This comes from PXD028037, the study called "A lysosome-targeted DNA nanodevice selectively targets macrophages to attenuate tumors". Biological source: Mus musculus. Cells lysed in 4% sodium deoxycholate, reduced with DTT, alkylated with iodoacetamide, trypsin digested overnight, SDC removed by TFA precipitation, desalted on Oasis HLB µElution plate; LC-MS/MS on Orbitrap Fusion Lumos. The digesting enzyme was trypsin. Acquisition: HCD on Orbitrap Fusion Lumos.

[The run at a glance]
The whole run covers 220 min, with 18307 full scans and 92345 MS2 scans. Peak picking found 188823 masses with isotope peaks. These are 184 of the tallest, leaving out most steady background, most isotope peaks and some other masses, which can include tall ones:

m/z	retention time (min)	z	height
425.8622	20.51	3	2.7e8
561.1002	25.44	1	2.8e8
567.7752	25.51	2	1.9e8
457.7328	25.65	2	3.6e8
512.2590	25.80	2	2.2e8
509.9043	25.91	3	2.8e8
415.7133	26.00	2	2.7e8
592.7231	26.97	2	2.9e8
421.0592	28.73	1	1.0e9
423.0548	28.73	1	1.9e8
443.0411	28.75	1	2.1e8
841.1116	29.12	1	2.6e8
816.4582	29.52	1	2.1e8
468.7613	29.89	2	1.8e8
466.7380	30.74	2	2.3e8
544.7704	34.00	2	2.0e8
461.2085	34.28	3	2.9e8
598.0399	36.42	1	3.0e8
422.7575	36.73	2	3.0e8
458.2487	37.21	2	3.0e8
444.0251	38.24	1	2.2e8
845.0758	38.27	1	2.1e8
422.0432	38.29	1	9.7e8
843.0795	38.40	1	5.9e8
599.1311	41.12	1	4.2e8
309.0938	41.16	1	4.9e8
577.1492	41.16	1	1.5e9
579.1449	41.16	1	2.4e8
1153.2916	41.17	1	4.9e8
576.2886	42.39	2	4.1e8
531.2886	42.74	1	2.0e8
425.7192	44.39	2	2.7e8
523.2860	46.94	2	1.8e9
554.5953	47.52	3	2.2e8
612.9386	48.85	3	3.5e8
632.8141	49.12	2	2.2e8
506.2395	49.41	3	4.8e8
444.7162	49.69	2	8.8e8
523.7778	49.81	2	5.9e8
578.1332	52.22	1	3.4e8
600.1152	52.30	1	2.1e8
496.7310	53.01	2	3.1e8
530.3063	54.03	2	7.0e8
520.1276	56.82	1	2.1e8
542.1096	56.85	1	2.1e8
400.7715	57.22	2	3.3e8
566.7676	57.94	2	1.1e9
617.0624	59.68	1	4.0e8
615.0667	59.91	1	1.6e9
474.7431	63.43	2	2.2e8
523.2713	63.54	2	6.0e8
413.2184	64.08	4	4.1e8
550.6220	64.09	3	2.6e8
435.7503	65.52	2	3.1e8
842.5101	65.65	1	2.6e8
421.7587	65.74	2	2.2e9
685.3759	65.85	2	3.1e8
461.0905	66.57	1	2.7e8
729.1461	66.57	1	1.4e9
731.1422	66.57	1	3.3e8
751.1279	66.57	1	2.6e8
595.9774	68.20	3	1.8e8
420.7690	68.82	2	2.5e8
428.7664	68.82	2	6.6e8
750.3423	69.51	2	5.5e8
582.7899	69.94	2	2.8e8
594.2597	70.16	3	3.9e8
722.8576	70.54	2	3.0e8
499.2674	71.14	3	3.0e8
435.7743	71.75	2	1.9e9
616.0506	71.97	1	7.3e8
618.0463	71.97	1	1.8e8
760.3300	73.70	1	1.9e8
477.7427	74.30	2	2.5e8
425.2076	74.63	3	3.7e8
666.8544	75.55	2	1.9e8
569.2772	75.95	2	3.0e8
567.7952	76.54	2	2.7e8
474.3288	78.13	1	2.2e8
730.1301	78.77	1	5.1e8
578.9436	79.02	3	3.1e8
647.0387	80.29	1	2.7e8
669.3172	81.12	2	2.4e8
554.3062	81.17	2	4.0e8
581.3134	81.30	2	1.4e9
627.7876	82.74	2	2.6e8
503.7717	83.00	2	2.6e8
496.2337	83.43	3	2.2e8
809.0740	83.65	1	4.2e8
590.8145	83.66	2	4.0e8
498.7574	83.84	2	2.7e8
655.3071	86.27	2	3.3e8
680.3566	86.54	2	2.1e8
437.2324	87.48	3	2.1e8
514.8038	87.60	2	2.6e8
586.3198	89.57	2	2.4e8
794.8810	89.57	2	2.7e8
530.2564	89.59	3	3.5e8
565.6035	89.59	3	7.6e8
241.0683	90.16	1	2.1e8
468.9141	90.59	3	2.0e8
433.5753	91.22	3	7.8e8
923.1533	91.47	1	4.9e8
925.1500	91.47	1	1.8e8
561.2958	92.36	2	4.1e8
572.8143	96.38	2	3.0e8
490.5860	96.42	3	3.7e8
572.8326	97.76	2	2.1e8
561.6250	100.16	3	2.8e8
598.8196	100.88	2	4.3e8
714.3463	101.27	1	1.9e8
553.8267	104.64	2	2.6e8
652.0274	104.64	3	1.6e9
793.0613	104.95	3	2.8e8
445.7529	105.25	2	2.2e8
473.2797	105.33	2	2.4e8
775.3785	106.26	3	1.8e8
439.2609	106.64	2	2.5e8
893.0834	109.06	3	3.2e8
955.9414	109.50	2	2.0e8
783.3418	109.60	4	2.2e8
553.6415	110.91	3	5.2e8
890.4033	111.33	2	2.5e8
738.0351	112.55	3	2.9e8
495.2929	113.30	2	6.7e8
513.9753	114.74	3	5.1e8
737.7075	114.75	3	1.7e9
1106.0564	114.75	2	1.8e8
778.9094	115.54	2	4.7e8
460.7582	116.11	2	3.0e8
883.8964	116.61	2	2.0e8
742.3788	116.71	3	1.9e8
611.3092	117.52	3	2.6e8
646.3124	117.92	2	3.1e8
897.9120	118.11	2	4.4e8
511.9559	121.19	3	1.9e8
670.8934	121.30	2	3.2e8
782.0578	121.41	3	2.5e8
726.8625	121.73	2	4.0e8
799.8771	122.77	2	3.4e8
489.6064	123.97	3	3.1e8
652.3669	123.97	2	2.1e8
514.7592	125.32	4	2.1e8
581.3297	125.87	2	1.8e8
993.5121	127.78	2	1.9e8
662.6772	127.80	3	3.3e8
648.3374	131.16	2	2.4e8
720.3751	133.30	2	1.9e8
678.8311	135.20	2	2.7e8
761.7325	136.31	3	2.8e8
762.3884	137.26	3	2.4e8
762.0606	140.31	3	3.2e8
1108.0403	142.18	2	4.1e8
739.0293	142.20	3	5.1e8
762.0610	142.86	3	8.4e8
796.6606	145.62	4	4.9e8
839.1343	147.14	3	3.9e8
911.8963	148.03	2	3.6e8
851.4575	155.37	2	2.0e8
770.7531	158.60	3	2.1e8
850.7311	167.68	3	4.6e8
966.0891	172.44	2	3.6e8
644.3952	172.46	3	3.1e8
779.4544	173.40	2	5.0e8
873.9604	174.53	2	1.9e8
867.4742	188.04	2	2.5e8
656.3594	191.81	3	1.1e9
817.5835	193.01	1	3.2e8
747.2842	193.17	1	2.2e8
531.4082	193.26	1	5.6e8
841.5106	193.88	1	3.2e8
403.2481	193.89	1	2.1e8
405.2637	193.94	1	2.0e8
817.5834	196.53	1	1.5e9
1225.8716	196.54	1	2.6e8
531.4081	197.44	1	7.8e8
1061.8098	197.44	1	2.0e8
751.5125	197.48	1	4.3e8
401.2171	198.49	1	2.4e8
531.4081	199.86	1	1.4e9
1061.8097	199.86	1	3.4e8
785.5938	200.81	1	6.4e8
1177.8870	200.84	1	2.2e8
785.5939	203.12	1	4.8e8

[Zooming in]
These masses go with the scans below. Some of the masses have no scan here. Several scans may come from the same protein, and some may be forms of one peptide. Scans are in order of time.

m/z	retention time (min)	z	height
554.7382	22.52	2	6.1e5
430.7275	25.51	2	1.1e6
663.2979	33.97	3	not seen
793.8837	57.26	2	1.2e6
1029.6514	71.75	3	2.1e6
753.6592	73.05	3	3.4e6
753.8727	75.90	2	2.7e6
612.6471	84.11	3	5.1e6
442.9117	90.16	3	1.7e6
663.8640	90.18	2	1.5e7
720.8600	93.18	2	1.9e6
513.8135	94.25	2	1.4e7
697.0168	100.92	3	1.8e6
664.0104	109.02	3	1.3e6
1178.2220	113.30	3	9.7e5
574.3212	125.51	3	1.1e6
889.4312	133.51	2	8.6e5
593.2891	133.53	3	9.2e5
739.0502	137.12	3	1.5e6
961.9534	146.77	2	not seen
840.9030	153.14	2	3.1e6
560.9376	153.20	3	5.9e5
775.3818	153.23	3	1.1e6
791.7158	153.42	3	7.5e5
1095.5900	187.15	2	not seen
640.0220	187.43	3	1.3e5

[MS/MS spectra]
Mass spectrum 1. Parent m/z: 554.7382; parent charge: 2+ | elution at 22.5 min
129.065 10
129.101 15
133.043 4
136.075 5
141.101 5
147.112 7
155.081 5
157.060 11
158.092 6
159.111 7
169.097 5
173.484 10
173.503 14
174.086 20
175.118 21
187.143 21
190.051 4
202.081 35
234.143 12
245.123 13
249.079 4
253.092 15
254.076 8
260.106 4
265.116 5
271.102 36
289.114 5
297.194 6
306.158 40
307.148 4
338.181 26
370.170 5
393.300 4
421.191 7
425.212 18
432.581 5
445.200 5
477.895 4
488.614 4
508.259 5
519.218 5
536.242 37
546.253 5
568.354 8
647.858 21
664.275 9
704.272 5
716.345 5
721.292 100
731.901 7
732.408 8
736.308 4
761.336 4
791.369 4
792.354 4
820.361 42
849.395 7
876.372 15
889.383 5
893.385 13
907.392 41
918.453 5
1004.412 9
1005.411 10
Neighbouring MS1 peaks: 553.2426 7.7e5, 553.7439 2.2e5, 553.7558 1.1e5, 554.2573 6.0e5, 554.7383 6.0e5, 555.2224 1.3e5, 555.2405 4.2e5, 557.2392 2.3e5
ID: NSSVGQDDMR
Reliability: 0.99
Runners-up: none in contention
Protein: SH3 and PX domain-containing protein 2B (Sh3pxd2b, A2AAY5)
Labelled peaks: 158.092 (y1-NH3), 174.086 (a2), 175.118 (y1), 202.081 (b2), 271.102 (b3-H2O), 289.114 (b3), 306.158 (y2), 370.170 (b4-H2O), 421.191 (y3), 445.200 (b5), 664.275 (y5), 704.272 (y6-NH3), 721.292 (y6), 820.361 (y7), 889.383 (y8-H2O), 907.392 (y8)

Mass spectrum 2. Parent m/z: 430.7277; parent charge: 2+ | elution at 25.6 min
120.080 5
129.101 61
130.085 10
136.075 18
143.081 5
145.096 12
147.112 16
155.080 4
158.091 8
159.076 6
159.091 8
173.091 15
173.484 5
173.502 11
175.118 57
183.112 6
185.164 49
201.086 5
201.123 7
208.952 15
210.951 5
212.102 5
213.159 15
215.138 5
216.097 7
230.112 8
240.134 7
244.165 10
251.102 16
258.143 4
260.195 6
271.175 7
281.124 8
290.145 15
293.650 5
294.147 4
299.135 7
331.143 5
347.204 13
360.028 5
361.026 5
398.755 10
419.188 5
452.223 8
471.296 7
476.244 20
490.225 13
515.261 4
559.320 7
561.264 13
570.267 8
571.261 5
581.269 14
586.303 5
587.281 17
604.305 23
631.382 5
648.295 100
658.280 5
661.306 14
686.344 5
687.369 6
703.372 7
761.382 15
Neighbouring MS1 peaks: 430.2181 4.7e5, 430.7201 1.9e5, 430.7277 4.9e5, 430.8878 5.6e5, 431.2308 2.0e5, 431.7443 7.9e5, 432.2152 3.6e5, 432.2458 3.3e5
ID: VLSAAEDR
Reliability: 0.99
Runners-up: none in contention
Protein: E3 ubiquitin-protein ligase TRIM47 (Trim47, Q8C0E3)
Labelled peaks: 158.091 (y1-NH3), 175.118 (y1), 185.164 (a2), 212.102 (int. SAA-H2O), 213.159 (b2), 230.112 (int. SAA), 290.145 (y2), 419.188 (y3), 490.225 (y4), 561.264 (y5), 648.295 (y6), 686.344 (b7), 761.382 (y7)

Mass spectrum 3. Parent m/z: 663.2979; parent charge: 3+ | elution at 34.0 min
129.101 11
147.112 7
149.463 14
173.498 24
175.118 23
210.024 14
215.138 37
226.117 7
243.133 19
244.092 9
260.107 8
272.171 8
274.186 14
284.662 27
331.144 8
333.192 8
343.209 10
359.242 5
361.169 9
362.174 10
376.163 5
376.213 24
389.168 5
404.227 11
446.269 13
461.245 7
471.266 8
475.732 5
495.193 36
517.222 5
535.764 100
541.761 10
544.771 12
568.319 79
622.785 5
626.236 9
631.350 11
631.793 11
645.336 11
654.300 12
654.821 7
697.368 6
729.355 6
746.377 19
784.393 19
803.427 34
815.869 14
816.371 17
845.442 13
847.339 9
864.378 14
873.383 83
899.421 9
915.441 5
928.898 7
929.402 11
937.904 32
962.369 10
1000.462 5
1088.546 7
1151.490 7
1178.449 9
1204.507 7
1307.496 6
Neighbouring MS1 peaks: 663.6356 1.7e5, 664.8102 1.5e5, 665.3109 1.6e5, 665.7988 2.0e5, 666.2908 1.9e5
ID: LEDSEREETDSEPQAPR
Reliability: 0.99
Runners-up: none in contention
Protein: Battenin (Cln3, Q61124)
Labelled peaks: 175.118 (y1), 215.138 (a2), 226.117 (int. PQ), 243.133 (b2), 272.171 (y2), 284.662 (y5++), 343.209 (y3), 471.266 (y4), 568.319 (y5), 697.368 (y6), 784.393 (y7), 815.869 (y14++), 816.371 (y14++ isotope), 864.378 (y15-H2O++), 873.383 (y15++), 899.421 (y8), 928.898 (y16-H2O++), 929.402 (y16-NH3++), 937.904 (y16++), 1000.462 (y9), 1204.507 (b10)

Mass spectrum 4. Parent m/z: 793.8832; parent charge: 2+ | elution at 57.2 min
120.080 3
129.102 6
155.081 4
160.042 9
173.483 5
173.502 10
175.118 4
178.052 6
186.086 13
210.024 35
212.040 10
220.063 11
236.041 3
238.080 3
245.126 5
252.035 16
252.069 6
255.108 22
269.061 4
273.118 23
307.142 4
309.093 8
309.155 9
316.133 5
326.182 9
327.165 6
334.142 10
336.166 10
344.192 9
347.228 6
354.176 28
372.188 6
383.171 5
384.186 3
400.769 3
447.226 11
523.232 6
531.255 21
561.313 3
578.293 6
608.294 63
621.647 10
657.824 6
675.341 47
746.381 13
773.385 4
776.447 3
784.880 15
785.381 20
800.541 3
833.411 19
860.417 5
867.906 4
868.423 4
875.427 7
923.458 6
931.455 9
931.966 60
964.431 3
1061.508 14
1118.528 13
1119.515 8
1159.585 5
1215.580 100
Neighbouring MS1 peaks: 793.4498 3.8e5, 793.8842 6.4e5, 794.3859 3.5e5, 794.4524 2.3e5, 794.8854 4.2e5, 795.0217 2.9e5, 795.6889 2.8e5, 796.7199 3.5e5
ID: QGSVPGPMSAPASGSTR
Reliability: 0.99
Runners-up: none in contention
Protein: E3 ubiquitin-protein ligase TRIM47 (Trim47, Q8C0E3)
Labelled peaks: 155.081 (int. PG), 175.118 (y1), 186.086 (b2), 245.126 (a3), 255.108 (b3-H2O), 273.118 (b3), 316.133 (int. PMS), 327.165 (int. SAPA), 344.192 (a4), 354.176 (b4-H2O), 372.188 (b4), 531.255 (y11++), 578.293 (y6), 608.294 (y13++), 657.824 (y14++), 675.341 (y7), 746.381 (y8), 784.880 (prec-H2O++), 785.381 (prec-NH3++), 833.411 (y9), 1061.508 (y11), 1118.528 (y12), 1215.580 (y13)

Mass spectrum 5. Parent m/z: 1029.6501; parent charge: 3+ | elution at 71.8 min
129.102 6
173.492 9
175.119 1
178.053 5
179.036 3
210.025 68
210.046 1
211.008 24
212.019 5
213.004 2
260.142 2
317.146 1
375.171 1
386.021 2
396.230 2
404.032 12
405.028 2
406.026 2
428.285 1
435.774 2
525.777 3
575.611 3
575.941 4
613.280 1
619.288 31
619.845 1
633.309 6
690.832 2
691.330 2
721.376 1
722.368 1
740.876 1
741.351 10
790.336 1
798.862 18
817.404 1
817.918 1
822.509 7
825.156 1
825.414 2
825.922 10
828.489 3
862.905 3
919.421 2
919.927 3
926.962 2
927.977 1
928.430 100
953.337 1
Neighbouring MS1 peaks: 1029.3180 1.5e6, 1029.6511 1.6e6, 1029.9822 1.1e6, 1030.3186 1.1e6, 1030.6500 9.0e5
ID: no reliable match

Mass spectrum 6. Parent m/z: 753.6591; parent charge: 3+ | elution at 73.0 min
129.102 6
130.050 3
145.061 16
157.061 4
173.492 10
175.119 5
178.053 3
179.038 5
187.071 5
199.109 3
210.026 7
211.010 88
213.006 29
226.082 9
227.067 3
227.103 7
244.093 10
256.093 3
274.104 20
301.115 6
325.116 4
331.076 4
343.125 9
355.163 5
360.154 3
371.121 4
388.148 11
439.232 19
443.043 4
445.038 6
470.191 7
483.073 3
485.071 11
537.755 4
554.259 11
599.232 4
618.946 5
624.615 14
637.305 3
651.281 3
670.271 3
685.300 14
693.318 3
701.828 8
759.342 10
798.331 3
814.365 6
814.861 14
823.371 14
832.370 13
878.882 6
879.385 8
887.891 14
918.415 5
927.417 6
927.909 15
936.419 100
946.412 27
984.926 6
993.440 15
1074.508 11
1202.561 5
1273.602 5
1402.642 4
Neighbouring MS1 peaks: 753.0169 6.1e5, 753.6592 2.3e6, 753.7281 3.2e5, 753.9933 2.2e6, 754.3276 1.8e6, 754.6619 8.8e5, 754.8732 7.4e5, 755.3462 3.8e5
ID: SGENPEQDEAQKNFMDTYR
Reliability: 0.99
Runners-up: none in contention
Protein: Sterol O-acyltransferase 1 (Soat1, Q61263)
Labelled peaks: 145.061 (b2), 175.119 (y1), 187.071 (int. GE), 199.109 (int. PE-CO), 226.082 (int. EN-H2O), 227.103 (int. PE), 244.093 (int. EN), 256.093 (b3-H2O), 274.104 (b3), 301.115 (int. GEN), 355.163 (int. PEQ), 360.154 (a4), 371.121 (b4-NH3), 388.148 (b4), 439.232 (y3), 470.191 (int. ENPE), 537.755 (y8++), 554.259 (y4), 599.232 (int. PEQDE), 637.305 (y10++), 670.271 (int. PEQDEA), 685.300 (y5), 693.318 (y11-NH3++), 701.828 (y11++), 759.342 (y12++), 814.365 (y6-H2O), 814.861 (y13-NH3++), 823.371 (y13++), 832.370 (y6), 878.882 (y14-H2O++), 879.385 (y14-NH3++), 887.891 (y14++), 927.417 (y15-H2O++), 927.909 (y15-NH3++), 936.419 (y15++), 946.412 (y7), 984.926 (y16-NH3++), 993.440 (y16++), 1074.508 (y8), 1202.561 (y9), 1273.602 (y10), 1402.642 (y11)

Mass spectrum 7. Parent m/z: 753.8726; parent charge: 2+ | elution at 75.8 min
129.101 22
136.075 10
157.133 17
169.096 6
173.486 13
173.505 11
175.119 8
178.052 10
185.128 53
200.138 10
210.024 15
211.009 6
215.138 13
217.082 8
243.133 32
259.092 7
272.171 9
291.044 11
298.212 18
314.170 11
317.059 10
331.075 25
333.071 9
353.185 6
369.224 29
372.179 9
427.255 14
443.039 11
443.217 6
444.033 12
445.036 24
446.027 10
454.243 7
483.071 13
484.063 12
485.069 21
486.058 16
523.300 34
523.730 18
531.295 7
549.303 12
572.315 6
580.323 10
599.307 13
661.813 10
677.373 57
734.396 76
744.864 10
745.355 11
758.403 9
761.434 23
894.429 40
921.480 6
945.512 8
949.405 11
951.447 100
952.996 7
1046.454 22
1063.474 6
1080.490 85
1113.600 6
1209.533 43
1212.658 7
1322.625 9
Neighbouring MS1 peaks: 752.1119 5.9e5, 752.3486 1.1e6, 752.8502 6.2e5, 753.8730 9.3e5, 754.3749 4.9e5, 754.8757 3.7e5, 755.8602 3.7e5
ID: LALEEGC[Carbamidomethyl]GPGPGPPR
Reliability: 0.99
Runners-up: none in contention
Protein: E3 ubiquitin-protein ligase TRIM47 (Trim47, Q8C0E3)
Labelled peaks: 157.133 (a2), 175.119 (y1), 185.128 (b2), 215.138 (int. LE-CO), 243.133 (int. LE), 259.092 (int. EE), 272.171 (y2), 298.212 (b3), 314.170 (int. ALE), 369.224 (y3), 372.179 (int. LEE), 427.255 (b4), 443.217 (int. ALEE), 523.300 (y5), 580.323 (y6), 661.813 (y13++), 677.373 (y7), 734.396 (y8), 744.864 (prec-H2O++), 745.355 (prec-NH3++), 894.429 (y9), 951.447 (y10), 1080.490 (y11), 1209.533 (y12), 1322.625 (y13)

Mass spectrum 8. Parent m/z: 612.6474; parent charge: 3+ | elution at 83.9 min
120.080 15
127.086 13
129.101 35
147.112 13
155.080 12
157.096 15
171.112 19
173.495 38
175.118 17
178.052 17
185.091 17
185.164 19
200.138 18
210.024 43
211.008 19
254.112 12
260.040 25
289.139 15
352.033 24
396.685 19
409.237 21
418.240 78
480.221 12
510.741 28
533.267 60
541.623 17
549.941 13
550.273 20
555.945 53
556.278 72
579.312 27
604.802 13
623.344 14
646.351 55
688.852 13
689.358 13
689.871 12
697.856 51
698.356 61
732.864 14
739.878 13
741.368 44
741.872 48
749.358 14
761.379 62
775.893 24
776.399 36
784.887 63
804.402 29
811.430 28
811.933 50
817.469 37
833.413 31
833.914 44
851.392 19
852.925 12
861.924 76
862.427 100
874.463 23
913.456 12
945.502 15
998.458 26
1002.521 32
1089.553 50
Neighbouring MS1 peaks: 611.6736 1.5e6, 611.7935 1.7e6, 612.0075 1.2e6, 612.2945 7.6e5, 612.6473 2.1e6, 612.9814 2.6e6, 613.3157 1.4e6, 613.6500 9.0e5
ID: LGPSSPAHSGALDLDGVSR
Reliability: 0.99
Runners-up: none in contention
Protein: SH3 and PX domain-containing protein 2B (Sh3pxd2b, A2AAY5)
Labelled peaks: 171.112 (b2), 175.118 (y1), 418.240 (y4), 533.267 (y5), 555.945 (y17+++), 556.278 (y17+++ isotope), 604.802 (y12-H2O++), 646.351 (y6), 688.852 (y14-H2O++), 689.358 (y14-H2O++ isotope), 697.856 (y14++), 698.356 (y14++ isotope), 732.864 (y15-NH3++), 741.368 (y15++), 741.872 (y15++ isotope), 761.379 (y7), 784.887 (y16++), 833.413 (y17++), 833.914 (y17++ isotope), 852.925 (y18-H2O++), 861.924 (y18++), 862.427 (y18++ isotope), 874.463 (y8), 945.502 (y9), 1002.521 (y10), 1089.553 (y11)

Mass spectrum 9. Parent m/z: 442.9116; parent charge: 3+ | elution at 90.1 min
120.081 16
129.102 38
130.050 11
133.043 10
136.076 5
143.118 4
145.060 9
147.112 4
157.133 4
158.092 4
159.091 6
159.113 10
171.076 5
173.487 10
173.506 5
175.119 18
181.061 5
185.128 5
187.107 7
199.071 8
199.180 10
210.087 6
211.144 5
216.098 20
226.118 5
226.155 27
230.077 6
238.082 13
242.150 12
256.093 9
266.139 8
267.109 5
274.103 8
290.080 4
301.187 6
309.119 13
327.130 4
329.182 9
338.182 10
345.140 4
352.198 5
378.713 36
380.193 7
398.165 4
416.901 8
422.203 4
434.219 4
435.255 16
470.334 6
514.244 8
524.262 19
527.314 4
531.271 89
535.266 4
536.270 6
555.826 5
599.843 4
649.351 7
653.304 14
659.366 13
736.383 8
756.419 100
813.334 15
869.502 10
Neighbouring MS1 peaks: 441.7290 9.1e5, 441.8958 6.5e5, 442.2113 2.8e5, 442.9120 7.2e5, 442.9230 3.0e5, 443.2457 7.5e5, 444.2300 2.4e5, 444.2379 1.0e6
ID: [Acetyl]-SSGALLPKPQMR
Reliability: 0.99
Runners-up: none in contention
Protein: Cytochrome c oxidase subunit 6C (Cox6c, Q9CPQ1)
Labelled peaks: 130.050 (b1), 145.060 (int. SG), 157.133 (int. AL-CO), 158.092 (y1-NH3), 175.119 (y1), 185.128 (int. AL), 199.071 (b2-H2O), 211.144 (int. LP), 216.098 (int. SGA), 226.118 (int. PQ), 226.155 (int. PK), 242.150 (int. GAL), 256.093 (b3-H2O), 266.139 (y4++), 274.103 (b3), 327.130 (b4-H2O), 329.182 (int. SGAL), 345.140 (b4), 378.713 (y6++), 434.219 (y3), 435.255 (y7++), 514.244 (y4-NH3), 527.314 (y9++), 531.271 (y4), 555.826 (y10++), 659.366 (y5), 756.419 (y6), 869.502 (y7)

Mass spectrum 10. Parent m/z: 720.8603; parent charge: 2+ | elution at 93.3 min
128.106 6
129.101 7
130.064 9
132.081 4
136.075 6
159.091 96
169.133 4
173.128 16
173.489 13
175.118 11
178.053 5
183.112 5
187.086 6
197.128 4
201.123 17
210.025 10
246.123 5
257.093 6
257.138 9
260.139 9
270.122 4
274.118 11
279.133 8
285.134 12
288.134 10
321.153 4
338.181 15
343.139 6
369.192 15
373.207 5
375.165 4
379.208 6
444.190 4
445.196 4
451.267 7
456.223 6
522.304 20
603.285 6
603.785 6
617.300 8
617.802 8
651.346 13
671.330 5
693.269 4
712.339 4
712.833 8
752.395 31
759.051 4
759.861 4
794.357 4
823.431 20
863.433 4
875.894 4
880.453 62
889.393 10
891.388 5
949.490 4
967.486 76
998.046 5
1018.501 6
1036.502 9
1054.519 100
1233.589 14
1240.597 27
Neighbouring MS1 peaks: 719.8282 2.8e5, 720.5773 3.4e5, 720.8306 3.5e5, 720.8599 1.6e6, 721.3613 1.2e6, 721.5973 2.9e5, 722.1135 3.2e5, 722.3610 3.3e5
ID: VTWSSGATEAIYR
Reliability: 0.99
Runners-up: none in contention
Protein: SH3 and PX domain-containing protein 2B (Sh3pxd2b, A2AAY5)
Labelled peaks: 136.075 (imm(Y)), 159.091 (imm(W)), 173.128 (a2), 175.118 (y1), 183.112 (b2-H2O), 201.123 (b2), 246.123 (int. WS-CO), 260.139 (int. TW-CO), 270.122 (int. TW-H2O), 274.118 (int. WS), 288.134 (int. TW), 321.153 (y2-NH3), 338.181 (y2), 369.192 (b3-H2O), 375.165 (int. TWS), 451.267 (y3), 456.223 (b4-H2O), 522.304 (y4), 651.346 (y5), 671.330 (y12++), 752.395 (y6), 823.431 (y7), 863.433 (y8-NH3), 880.453 (y8), 967.486 (y9), 1036.502 (y10-H2O), 1054.519 (y10), 1240.597 (y11)

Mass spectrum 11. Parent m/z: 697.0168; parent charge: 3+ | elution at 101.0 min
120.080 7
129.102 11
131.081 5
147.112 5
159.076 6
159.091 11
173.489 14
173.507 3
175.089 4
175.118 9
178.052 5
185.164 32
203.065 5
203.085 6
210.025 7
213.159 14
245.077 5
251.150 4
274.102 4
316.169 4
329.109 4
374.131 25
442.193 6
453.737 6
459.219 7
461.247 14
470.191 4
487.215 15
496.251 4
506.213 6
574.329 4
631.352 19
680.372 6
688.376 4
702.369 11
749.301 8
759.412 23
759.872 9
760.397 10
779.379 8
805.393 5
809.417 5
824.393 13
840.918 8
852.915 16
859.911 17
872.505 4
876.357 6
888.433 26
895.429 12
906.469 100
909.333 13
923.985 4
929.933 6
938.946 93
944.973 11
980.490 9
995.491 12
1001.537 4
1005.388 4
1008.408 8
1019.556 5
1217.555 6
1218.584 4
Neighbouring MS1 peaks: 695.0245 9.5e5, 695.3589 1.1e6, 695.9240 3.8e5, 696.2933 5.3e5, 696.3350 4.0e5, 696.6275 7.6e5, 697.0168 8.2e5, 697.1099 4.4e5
ID: VLSAAEDRMDELGAGIAQSR
Reliability: 0.99
Runners-up: none in contention
Protein: E3 ubiquitin-protein ligase TRIM47 (Trim47, Q8C0E3)
Labelled peaks: 131.081 (int. SA-CO), 159.076 (int. SA), 175.118 (y1), 185.164 (a2), 213.159 (b2), 245.077 (int. ED), 461.247 (y4), 574.329 (y5), 631.352 (y6), 759.412 (y8), 759.872 (y14++), 824.393 (y15++), 859.911 (y16++), 895.429 (y17++), 929.933 (y18-H2O++), 938.946 (y18++), 995.491 (y19++), 1001.537 (y10), 1217.555 (b11)

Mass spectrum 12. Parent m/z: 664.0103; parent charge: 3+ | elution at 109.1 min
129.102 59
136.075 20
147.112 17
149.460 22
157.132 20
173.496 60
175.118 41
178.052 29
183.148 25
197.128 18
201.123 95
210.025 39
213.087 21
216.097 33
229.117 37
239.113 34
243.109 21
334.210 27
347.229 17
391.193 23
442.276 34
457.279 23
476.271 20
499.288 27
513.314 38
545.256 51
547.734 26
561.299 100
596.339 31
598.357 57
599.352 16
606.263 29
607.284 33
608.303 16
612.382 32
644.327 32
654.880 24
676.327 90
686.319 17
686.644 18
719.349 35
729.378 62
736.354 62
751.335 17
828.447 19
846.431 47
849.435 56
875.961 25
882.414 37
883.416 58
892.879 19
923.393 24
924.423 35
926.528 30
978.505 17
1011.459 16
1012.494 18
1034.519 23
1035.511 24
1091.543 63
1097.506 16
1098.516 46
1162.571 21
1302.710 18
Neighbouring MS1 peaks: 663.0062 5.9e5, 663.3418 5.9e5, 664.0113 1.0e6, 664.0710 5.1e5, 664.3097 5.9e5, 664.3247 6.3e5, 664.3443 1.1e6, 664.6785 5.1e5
ID: AIKN[Deamidated]DSVVAGGGAIEMELSK
Reliability: 0.75
Runners-up: none in contention
Protein: T-complex protein 1 subunit eta (Cct7, P80313), if the peptide is right
Labelled peaks: 129.102 (y1-H2O), 147.112 (y1), 157.132 (a2), 347.229 (y3), 476.271 (y4), 729.378 (b7), 736.354 (y6), 828.447 (b8), 849.435 (y7), 1034.519 (y10), 1091.543 (y11), 1162.571 (y12)

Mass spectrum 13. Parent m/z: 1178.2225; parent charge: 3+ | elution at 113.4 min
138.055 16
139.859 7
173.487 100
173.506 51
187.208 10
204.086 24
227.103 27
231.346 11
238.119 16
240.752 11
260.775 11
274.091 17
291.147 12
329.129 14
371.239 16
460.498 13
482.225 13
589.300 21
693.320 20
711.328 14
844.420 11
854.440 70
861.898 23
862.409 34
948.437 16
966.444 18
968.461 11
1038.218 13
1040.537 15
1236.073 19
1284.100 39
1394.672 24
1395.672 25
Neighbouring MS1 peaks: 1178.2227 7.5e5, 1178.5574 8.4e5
ID: GATPEPSAPSAPPPAPEPSAPC[Carbamidomethyl]APEQWPAGEEPVR isolated at M+1
Reliability: 0.60
Runners-up: none in contention
Protein: E3 ubiquitin-protein ligase TRIM47 (Trim47, Q8C0E3), if the peptide is right
Labelled peaks: 329.129 (int. APC[Carbamidomethyl]), 371.239 (y3), 482.225 (int. PEPSA), 589.300 (int. PPPAPE), 693.320 (b8-H2O), 711.328 (b8), 854.440 (y8), 861.898 (y15++), 948.437 (b11-H2O), 966.444 (b11), 1394.672 (y12), 1395.672 (y12 isotope)

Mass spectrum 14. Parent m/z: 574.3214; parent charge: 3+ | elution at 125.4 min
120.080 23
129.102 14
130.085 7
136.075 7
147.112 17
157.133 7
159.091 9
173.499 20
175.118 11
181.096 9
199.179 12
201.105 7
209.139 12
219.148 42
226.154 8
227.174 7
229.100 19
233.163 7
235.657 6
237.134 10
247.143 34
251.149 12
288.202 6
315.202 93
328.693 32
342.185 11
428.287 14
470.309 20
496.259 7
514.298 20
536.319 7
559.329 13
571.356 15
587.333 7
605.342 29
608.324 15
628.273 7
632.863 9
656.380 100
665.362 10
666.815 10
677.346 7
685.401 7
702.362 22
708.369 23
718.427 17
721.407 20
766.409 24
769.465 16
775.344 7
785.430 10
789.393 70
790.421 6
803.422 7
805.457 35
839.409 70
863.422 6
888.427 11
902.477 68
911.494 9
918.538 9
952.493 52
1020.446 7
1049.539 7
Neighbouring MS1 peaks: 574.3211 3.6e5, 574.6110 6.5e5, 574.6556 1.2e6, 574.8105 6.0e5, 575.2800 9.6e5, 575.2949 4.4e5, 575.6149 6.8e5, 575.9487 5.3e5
ID: GSSPKPPGMILPMIPAK
Reliability: 0.99
Runners-up: none in contention
Protein: SH3 and PX domain-containing protein 2B (Sh3pxd2b, A2AAY5)
Labelled peaks: 129.102 (y1-H2O), 130.085 (y1-NH3), 147.112 (y1), 315.202 (y3), 328.693 (y6++), 342.185 (int. LPM), 428.287 (y4), 496.259 (int. PPGMI), 559.329 (y5), 608.324 (int. PKPPGM), 632.863 (y12++), 656.380 (y6), 708.369 (b8), 769.465 (y7), 839.409 (b9), 952.493 (b10)

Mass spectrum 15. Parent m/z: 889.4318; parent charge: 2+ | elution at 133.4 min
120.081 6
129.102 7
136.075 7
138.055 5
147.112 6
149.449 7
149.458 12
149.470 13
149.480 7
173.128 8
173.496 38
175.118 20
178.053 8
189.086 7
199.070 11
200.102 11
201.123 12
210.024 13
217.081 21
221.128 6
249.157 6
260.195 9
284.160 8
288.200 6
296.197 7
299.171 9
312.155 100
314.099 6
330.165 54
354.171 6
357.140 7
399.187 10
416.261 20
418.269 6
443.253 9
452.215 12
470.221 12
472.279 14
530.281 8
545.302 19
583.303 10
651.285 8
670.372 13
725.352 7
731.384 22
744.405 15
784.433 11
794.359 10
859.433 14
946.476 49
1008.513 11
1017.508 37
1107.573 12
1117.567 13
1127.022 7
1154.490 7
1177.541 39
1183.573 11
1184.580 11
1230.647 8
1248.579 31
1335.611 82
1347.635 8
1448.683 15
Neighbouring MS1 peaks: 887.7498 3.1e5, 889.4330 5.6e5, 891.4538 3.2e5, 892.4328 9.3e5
ID: DTLISAC[Carbamidomethyl]ASQWEQLR
Reliability: 0.99
Runners-up: none in contention
Protein: E3 ubiquitin-protein ligase TRIM47 (Trim47, Q8C0E3)
Labelled peaks: 173.128 (int. IS-CO), 175.118 (y1), 189.086 (a2), 199.070 (b2-H2O), 201.123 (int. IS), 217.081 (b2), 288.200 (y2), 312.155 (b3-H2O), 330.165 (b3), 416.261 (y3), 443.253 (b4), 530.281 (b5), 545.302 (y4), 583.303 (b6-H2O), 731.384 (y5), 859.433 (y6), 946.476 (y7), 1017.508 (y8), 1177.541 (y9), 1248.579 (y10), 1335.611 (y11), 1448.683 (y12)

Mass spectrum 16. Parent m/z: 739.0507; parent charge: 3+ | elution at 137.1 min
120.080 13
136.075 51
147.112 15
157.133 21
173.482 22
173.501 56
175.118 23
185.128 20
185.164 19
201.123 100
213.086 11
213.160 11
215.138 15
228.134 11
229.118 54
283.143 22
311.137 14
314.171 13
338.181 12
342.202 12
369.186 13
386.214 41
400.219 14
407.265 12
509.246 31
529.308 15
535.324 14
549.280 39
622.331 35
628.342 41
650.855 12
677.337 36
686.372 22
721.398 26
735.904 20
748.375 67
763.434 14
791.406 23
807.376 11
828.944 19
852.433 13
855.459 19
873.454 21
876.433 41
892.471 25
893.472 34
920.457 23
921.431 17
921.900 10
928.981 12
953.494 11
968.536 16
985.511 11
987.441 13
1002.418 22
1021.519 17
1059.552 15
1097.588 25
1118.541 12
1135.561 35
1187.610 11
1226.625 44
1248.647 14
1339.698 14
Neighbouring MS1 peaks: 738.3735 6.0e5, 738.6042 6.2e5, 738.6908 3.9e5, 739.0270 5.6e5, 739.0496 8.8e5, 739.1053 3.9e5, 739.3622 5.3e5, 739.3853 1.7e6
ID: DIILREDLEELQAQYPNR
Reliability: 0.99
Runners-up: none in contention
Protein: NADH-cytochrome b5 reductase 1 (Cyb5r1, Q9DB73)
Labelled peaks: 136.075 (imm(Y)), 175.118 (y1), 201.123 (a2), 229.118 (b2), 342.202 (b3), 369.186 (y3-NH3), 386.214 (y3), 549.280 (y4), 677.337 (y5), 748.375 (y6), 855.459 (b7), 876.433 (y7), 968.536 (b8), 985.511 (y16-NH3++), 1097.588 (b9), 1118.541 (y9), 1226.625 (b10), 1339.698 (b11)

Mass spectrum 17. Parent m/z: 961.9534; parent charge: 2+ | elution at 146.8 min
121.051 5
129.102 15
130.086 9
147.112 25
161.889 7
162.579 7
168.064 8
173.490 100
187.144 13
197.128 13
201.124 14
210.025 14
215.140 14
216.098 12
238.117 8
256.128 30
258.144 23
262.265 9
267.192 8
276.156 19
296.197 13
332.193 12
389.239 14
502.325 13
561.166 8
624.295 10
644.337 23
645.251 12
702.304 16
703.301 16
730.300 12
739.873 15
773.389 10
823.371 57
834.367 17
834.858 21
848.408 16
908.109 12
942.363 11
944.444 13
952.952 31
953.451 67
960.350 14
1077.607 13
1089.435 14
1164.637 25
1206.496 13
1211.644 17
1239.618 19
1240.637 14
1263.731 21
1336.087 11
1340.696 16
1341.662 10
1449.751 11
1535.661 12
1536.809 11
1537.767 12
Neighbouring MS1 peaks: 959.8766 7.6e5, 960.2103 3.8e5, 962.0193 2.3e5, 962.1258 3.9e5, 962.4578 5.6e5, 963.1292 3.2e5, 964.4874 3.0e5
ID: EVGC[Carbamidomethyl]HFDDFVTNLIEK
Reliability: 0.99
Runners-up: none in contention
Protein: Sterol O-acyltransferase 1 (Soat1, Q61263)
Labelled peaks: 129.102 (y1-H2O), 130.086 (y1-NH3), 147.112 (y1), 201.124 (a2), 258.144 (a3), 276.156 (y2), 389.239 (y3), 502.325 (y4), 702.304 (a6), 730.300 (b6), 952.952 (prec-H2O++), 953.451 (prec-NH3++), 960.350 (b8), 1206.496 (b10), 1340.696 (y11)

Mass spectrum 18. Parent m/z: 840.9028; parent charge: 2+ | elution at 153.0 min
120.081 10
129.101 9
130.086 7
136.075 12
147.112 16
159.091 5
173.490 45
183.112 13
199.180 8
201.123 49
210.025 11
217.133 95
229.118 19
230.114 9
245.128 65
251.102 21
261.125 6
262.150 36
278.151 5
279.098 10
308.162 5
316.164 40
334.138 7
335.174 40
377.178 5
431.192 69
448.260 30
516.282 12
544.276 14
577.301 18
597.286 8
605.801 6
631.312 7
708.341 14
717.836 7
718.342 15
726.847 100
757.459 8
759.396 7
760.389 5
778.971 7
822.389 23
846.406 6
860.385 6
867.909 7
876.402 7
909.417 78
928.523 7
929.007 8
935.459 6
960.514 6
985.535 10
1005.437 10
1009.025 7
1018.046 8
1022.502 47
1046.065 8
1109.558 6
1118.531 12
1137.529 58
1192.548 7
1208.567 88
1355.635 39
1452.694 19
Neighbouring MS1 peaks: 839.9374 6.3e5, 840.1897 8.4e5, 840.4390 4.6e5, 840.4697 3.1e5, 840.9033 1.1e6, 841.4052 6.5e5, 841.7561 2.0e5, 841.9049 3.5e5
ID: EVPFADLSNMEIGMK
Reliability: 0.99
Runners-up: none in contention
Protein: Scaffold protein ILK (Ilk, O55222)
Labelled peaks: 120.081 (imm(F)), 129.101 (y1-H2O), 130.086 (y1-NH3), 147.112 (y1), 201.123 (a2), 217.133 (int. PF-CO), 229.118 (b2), 245.128 (int. PF), 261.125 (y2-NH3), 278.151 (y2), 308.162 (b3-H2O), 316.164 (int. PFA), 334.138 (int. FAD), 335.174 (y3), 431.192 (int. PFAD), 448.260 (y4), 516.282 (a5), 544.276 (b5), 577.301 (y5), 631.312 (int. PFADLS), 708.341 (y6), 717.836 (y13-H2O++), 718.342 (y13-NH3++), 726.847 (y13++), 822.389 (y7), 909.417 (y8), 1022.502 (y9), 1137.529 (y10), 1208.567 (y11), 1355.635 (y12), 1452.694 (y13)

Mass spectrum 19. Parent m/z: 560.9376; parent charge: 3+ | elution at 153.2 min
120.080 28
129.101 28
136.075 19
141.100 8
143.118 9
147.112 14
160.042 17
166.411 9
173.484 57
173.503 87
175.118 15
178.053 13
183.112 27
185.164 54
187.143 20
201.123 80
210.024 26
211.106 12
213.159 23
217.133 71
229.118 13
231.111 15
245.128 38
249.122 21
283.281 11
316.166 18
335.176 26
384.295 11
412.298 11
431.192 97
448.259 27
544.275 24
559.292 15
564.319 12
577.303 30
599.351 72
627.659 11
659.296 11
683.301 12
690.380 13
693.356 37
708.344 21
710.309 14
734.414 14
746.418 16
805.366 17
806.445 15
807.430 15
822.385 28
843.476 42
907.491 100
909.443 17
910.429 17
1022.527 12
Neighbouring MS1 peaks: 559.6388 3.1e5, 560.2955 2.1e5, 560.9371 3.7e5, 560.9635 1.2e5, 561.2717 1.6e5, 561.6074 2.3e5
The same neutral mass as scan 18, in a different charge state and at about the same time. The peaks in common include scan 18's b2, b5, y1, y3, y4, y5, y6 and y7.
ID: EVPFADLSNMEIGMK
Reliability: 0.99
Runners-up: none in contention
Protein: Scaffold protein ILK (Ilk, O55222)
Labelled peaks: 120.080 (imm(F)), 129.101 (y1-H2O), 147.112 (y1), 201.123 (a2), 211.106 (b2-H2O), 229.118 (b2), 316.166 (int. PFA), 335.176 (y3), 431.192 (int. PFAD), 448.259 (y4), 544.275 (b5), 559.292 (y5-H2O), 577.303 (y5), 659.296 (b6), 708.344 (y6), 805.366 (y7-NH3), 822.385 (y7)

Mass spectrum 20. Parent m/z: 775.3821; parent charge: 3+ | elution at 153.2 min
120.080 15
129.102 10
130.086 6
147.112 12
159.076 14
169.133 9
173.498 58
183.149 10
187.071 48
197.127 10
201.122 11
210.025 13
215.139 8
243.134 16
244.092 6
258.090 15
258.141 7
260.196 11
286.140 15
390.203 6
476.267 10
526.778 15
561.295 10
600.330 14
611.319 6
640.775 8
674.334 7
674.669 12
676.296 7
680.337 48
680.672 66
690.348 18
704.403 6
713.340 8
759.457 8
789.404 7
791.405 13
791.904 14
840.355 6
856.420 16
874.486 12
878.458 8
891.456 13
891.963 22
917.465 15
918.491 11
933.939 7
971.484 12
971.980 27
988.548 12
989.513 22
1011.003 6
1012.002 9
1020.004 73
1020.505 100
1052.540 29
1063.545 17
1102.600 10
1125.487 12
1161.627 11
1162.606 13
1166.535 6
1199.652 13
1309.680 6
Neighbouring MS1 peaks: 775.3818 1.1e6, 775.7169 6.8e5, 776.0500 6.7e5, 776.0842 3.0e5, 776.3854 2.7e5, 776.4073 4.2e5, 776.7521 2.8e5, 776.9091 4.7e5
ID: unknown

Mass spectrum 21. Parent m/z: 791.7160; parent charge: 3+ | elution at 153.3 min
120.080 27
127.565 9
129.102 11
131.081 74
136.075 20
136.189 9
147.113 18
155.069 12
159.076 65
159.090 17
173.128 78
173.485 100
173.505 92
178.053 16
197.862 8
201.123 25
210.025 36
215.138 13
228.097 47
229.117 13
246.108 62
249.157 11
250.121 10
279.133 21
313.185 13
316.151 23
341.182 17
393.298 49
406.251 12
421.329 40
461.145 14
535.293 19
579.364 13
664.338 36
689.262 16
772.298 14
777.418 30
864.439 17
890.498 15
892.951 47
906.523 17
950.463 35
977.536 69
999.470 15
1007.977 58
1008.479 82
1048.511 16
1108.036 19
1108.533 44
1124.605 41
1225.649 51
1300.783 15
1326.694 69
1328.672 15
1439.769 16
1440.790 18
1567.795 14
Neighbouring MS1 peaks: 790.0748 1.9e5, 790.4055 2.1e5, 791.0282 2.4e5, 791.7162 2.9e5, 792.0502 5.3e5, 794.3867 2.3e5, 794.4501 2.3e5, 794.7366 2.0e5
ID: SASLDN[Deamidated]GGC[Carbamidomethyl]ALTTFSILEEMKK
Reliability: 0.99
Runners-up: none in contention
Protein: Sterol O-acyltransferase 1 (Soat1, Q61263)
Labelled peaks: 120.080 (imm(F)), 129.102 (y1-H2O), 131.081 (a2), 147.113 (y1), 159.076 (b2), 173.128 (int. SL-CO), 201.123 (int. SL), 215.138 (int. LT), 228.097 (b3-H2O), 229.117 (int. LD), 246.108 (b3), 316.151 (int. SLD), 341.182 (b4-H2O), 406.251 (y3), 535.293 (y4), 664.338 (y5), 777.418 (y6), 864.439 (y15++), 890.498 (y7), 892.951 (y16++), 950.463 (y17++), 977.536 (y8), 999.470 (y18-NH3++), 1007.977 (y18++), 1008.479 (y18++ isotope), 1108.036 (y20++), 1108.533 (y20++ isotope), 1124.605 (y9), 1225.649 (y10), 1326.694 (y11), 1439.769 (y12)

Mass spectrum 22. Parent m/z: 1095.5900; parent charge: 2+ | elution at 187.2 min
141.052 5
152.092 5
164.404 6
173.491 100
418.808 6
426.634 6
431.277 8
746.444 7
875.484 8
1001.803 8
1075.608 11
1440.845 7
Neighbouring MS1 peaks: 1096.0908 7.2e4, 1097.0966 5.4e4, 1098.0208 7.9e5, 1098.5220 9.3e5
ID: ASILEVC[Carbamidomethyl]SALASLEPEFILK
Reliability: 0.60
Runners-up: none in contention
Protein: Telomerase protein component 1 (Tep1, P97499), if the peptide is right
Labelled peaks: 746.444 (y6), 875.484 (y7), 1075.608 (y9)

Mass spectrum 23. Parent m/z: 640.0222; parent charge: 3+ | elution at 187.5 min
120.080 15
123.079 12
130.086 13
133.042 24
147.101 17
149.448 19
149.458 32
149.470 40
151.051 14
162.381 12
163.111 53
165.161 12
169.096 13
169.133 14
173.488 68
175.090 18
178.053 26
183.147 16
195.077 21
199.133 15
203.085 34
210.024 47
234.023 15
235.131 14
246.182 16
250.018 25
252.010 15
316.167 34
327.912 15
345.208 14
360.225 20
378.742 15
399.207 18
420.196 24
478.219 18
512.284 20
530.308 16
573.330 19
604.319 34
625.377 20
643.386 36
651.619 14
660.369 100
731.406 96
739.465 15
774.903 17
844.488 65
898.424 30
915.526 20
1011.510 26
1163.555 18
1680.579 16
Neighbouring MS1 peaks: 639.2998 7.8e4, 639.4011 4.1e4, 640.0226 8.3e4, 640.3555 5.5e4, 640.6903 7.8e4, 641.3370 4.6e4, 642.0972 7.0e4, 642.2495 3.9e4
ID: MALLTLLC[Carbamidomethyl]SALASNVNVK
Reliability: 0.99
Runners-up: none in contention
Protein: Telomerase protein component 1 (Tep1, P97499)
Labelled peaks: 130.086 (y1-NH3), 133.042 (imm(C(cam))), 175.090 (a2), 203.085 (b2), 246.182 (y2), 316.167 (b3), 360.225 (y3), 573.330 (y5), 625.377 (b6-H2O), 643.386 (b6), 660.369 (y6), 731.406 (y7), 844.488 (y8), 915.526 (y9)

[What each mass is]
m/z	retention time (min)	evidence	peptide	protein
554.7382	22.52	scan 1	NSSVGQDDMR	Sh3pxd2b
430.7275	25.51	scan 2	VLSAAEDR	Trim47
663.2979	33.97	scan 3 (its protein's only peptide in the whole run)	LEDSEREETDSEPQAPR	Cln3 (rests on one peptide)
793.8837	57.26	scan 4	QGSVPGPMSAPASGSTR	Trim47
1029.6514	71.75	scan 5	unknown	-
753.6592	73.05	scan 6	SGENPEQDEAQKNFMDTYR	Soat1
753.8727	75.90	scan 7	LALEEGC[Carbamidomethyl]GPGPGPPR	Trim47
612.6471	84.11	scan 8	LGPSSPAHSGALDLDGVSR	Sh3pxd2b
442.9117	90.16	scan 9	[Acetyl]-SSGALLPKPQMR	Cox6c
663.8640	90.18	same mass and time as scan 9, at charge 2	[Acetyl]-SSGALLPKPQMR	Cox6c
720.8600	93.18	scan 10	VTWSSGATEAIYR	Sh3pxd2b
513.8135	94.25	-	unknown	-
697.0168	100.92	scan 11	VLSAAEDRMDELGAGIAQSR	Trim47
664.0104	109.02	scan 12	AIKN[Deamidated]DSVVAGGGAIEMELSK (uncertain)	Cct7, if the peptide is right
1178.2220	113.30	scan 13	GATPEPSAPSAPPPAPEPSAPC[Carbamidomethyl]APEQWPAGEEPVR isolated at M+1 (uncertain)	Trim47, if the peptide is right
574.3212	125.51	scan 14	GSSPKPPGMILPMIPAK	Sh3pxd2b
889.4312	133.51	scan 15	DTLISAC[Carbamidomethyl]ASQWEQLR	Trim47
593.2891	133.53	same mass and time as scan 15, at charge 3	DTLISAC[Carbamidomethyl]ASQWEQLR	Trim47
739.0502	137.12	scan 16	DIILREDLEELQAQYPNR	Cyb5r1
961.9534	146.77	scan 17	EVGC[Carbamidomethyl]HFDDFVTNLIEK	Soat1
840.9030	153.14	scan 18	EVPFADLSNMEIGMK	Ilk
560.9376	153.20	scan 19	EVPFADLSNMEIGMK	Ilk
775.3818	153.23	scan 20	unknown	-
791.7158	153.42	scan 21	SASLDN[Deamidated]GGC[Carbamidomethyl]ALTTFSILEEMKK	Soat1
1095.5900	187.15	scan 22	ASILEVC[Carbamidomethyl]SALASLEPEFILK (uncertain)	Tep1, if the peptide is right
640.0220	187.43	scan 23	MALLTLLC[Carbamidomethyl]SALASNVNVK	Tep1

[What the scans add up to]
- Scans 1, 8, 10 and 14: 4 peptides of SH3 and PX domain-containing protein 2B (Sh3pxd2b, A2AAY5). These scans cover residues 31-43, 287-305, 549-565 and 809-818 of its 908 residues.
- Scans 2, 4, 7, 11 and 15: 5 peptides of E3 ubiquitin-protein ligase TRIM47 (Trim47, Q8C0E3). These scans cover residues 81-97, 235-254, 345-359 and 375-389 of its 641 residues. Scan 13 may belong here too.
- Scans 6, 17 and 21: 3 peptides of Sterol O-acyltransferase 1 (Soat1, Q61263). These scans cover residues 10-28 and 58-95 of its 540 residues.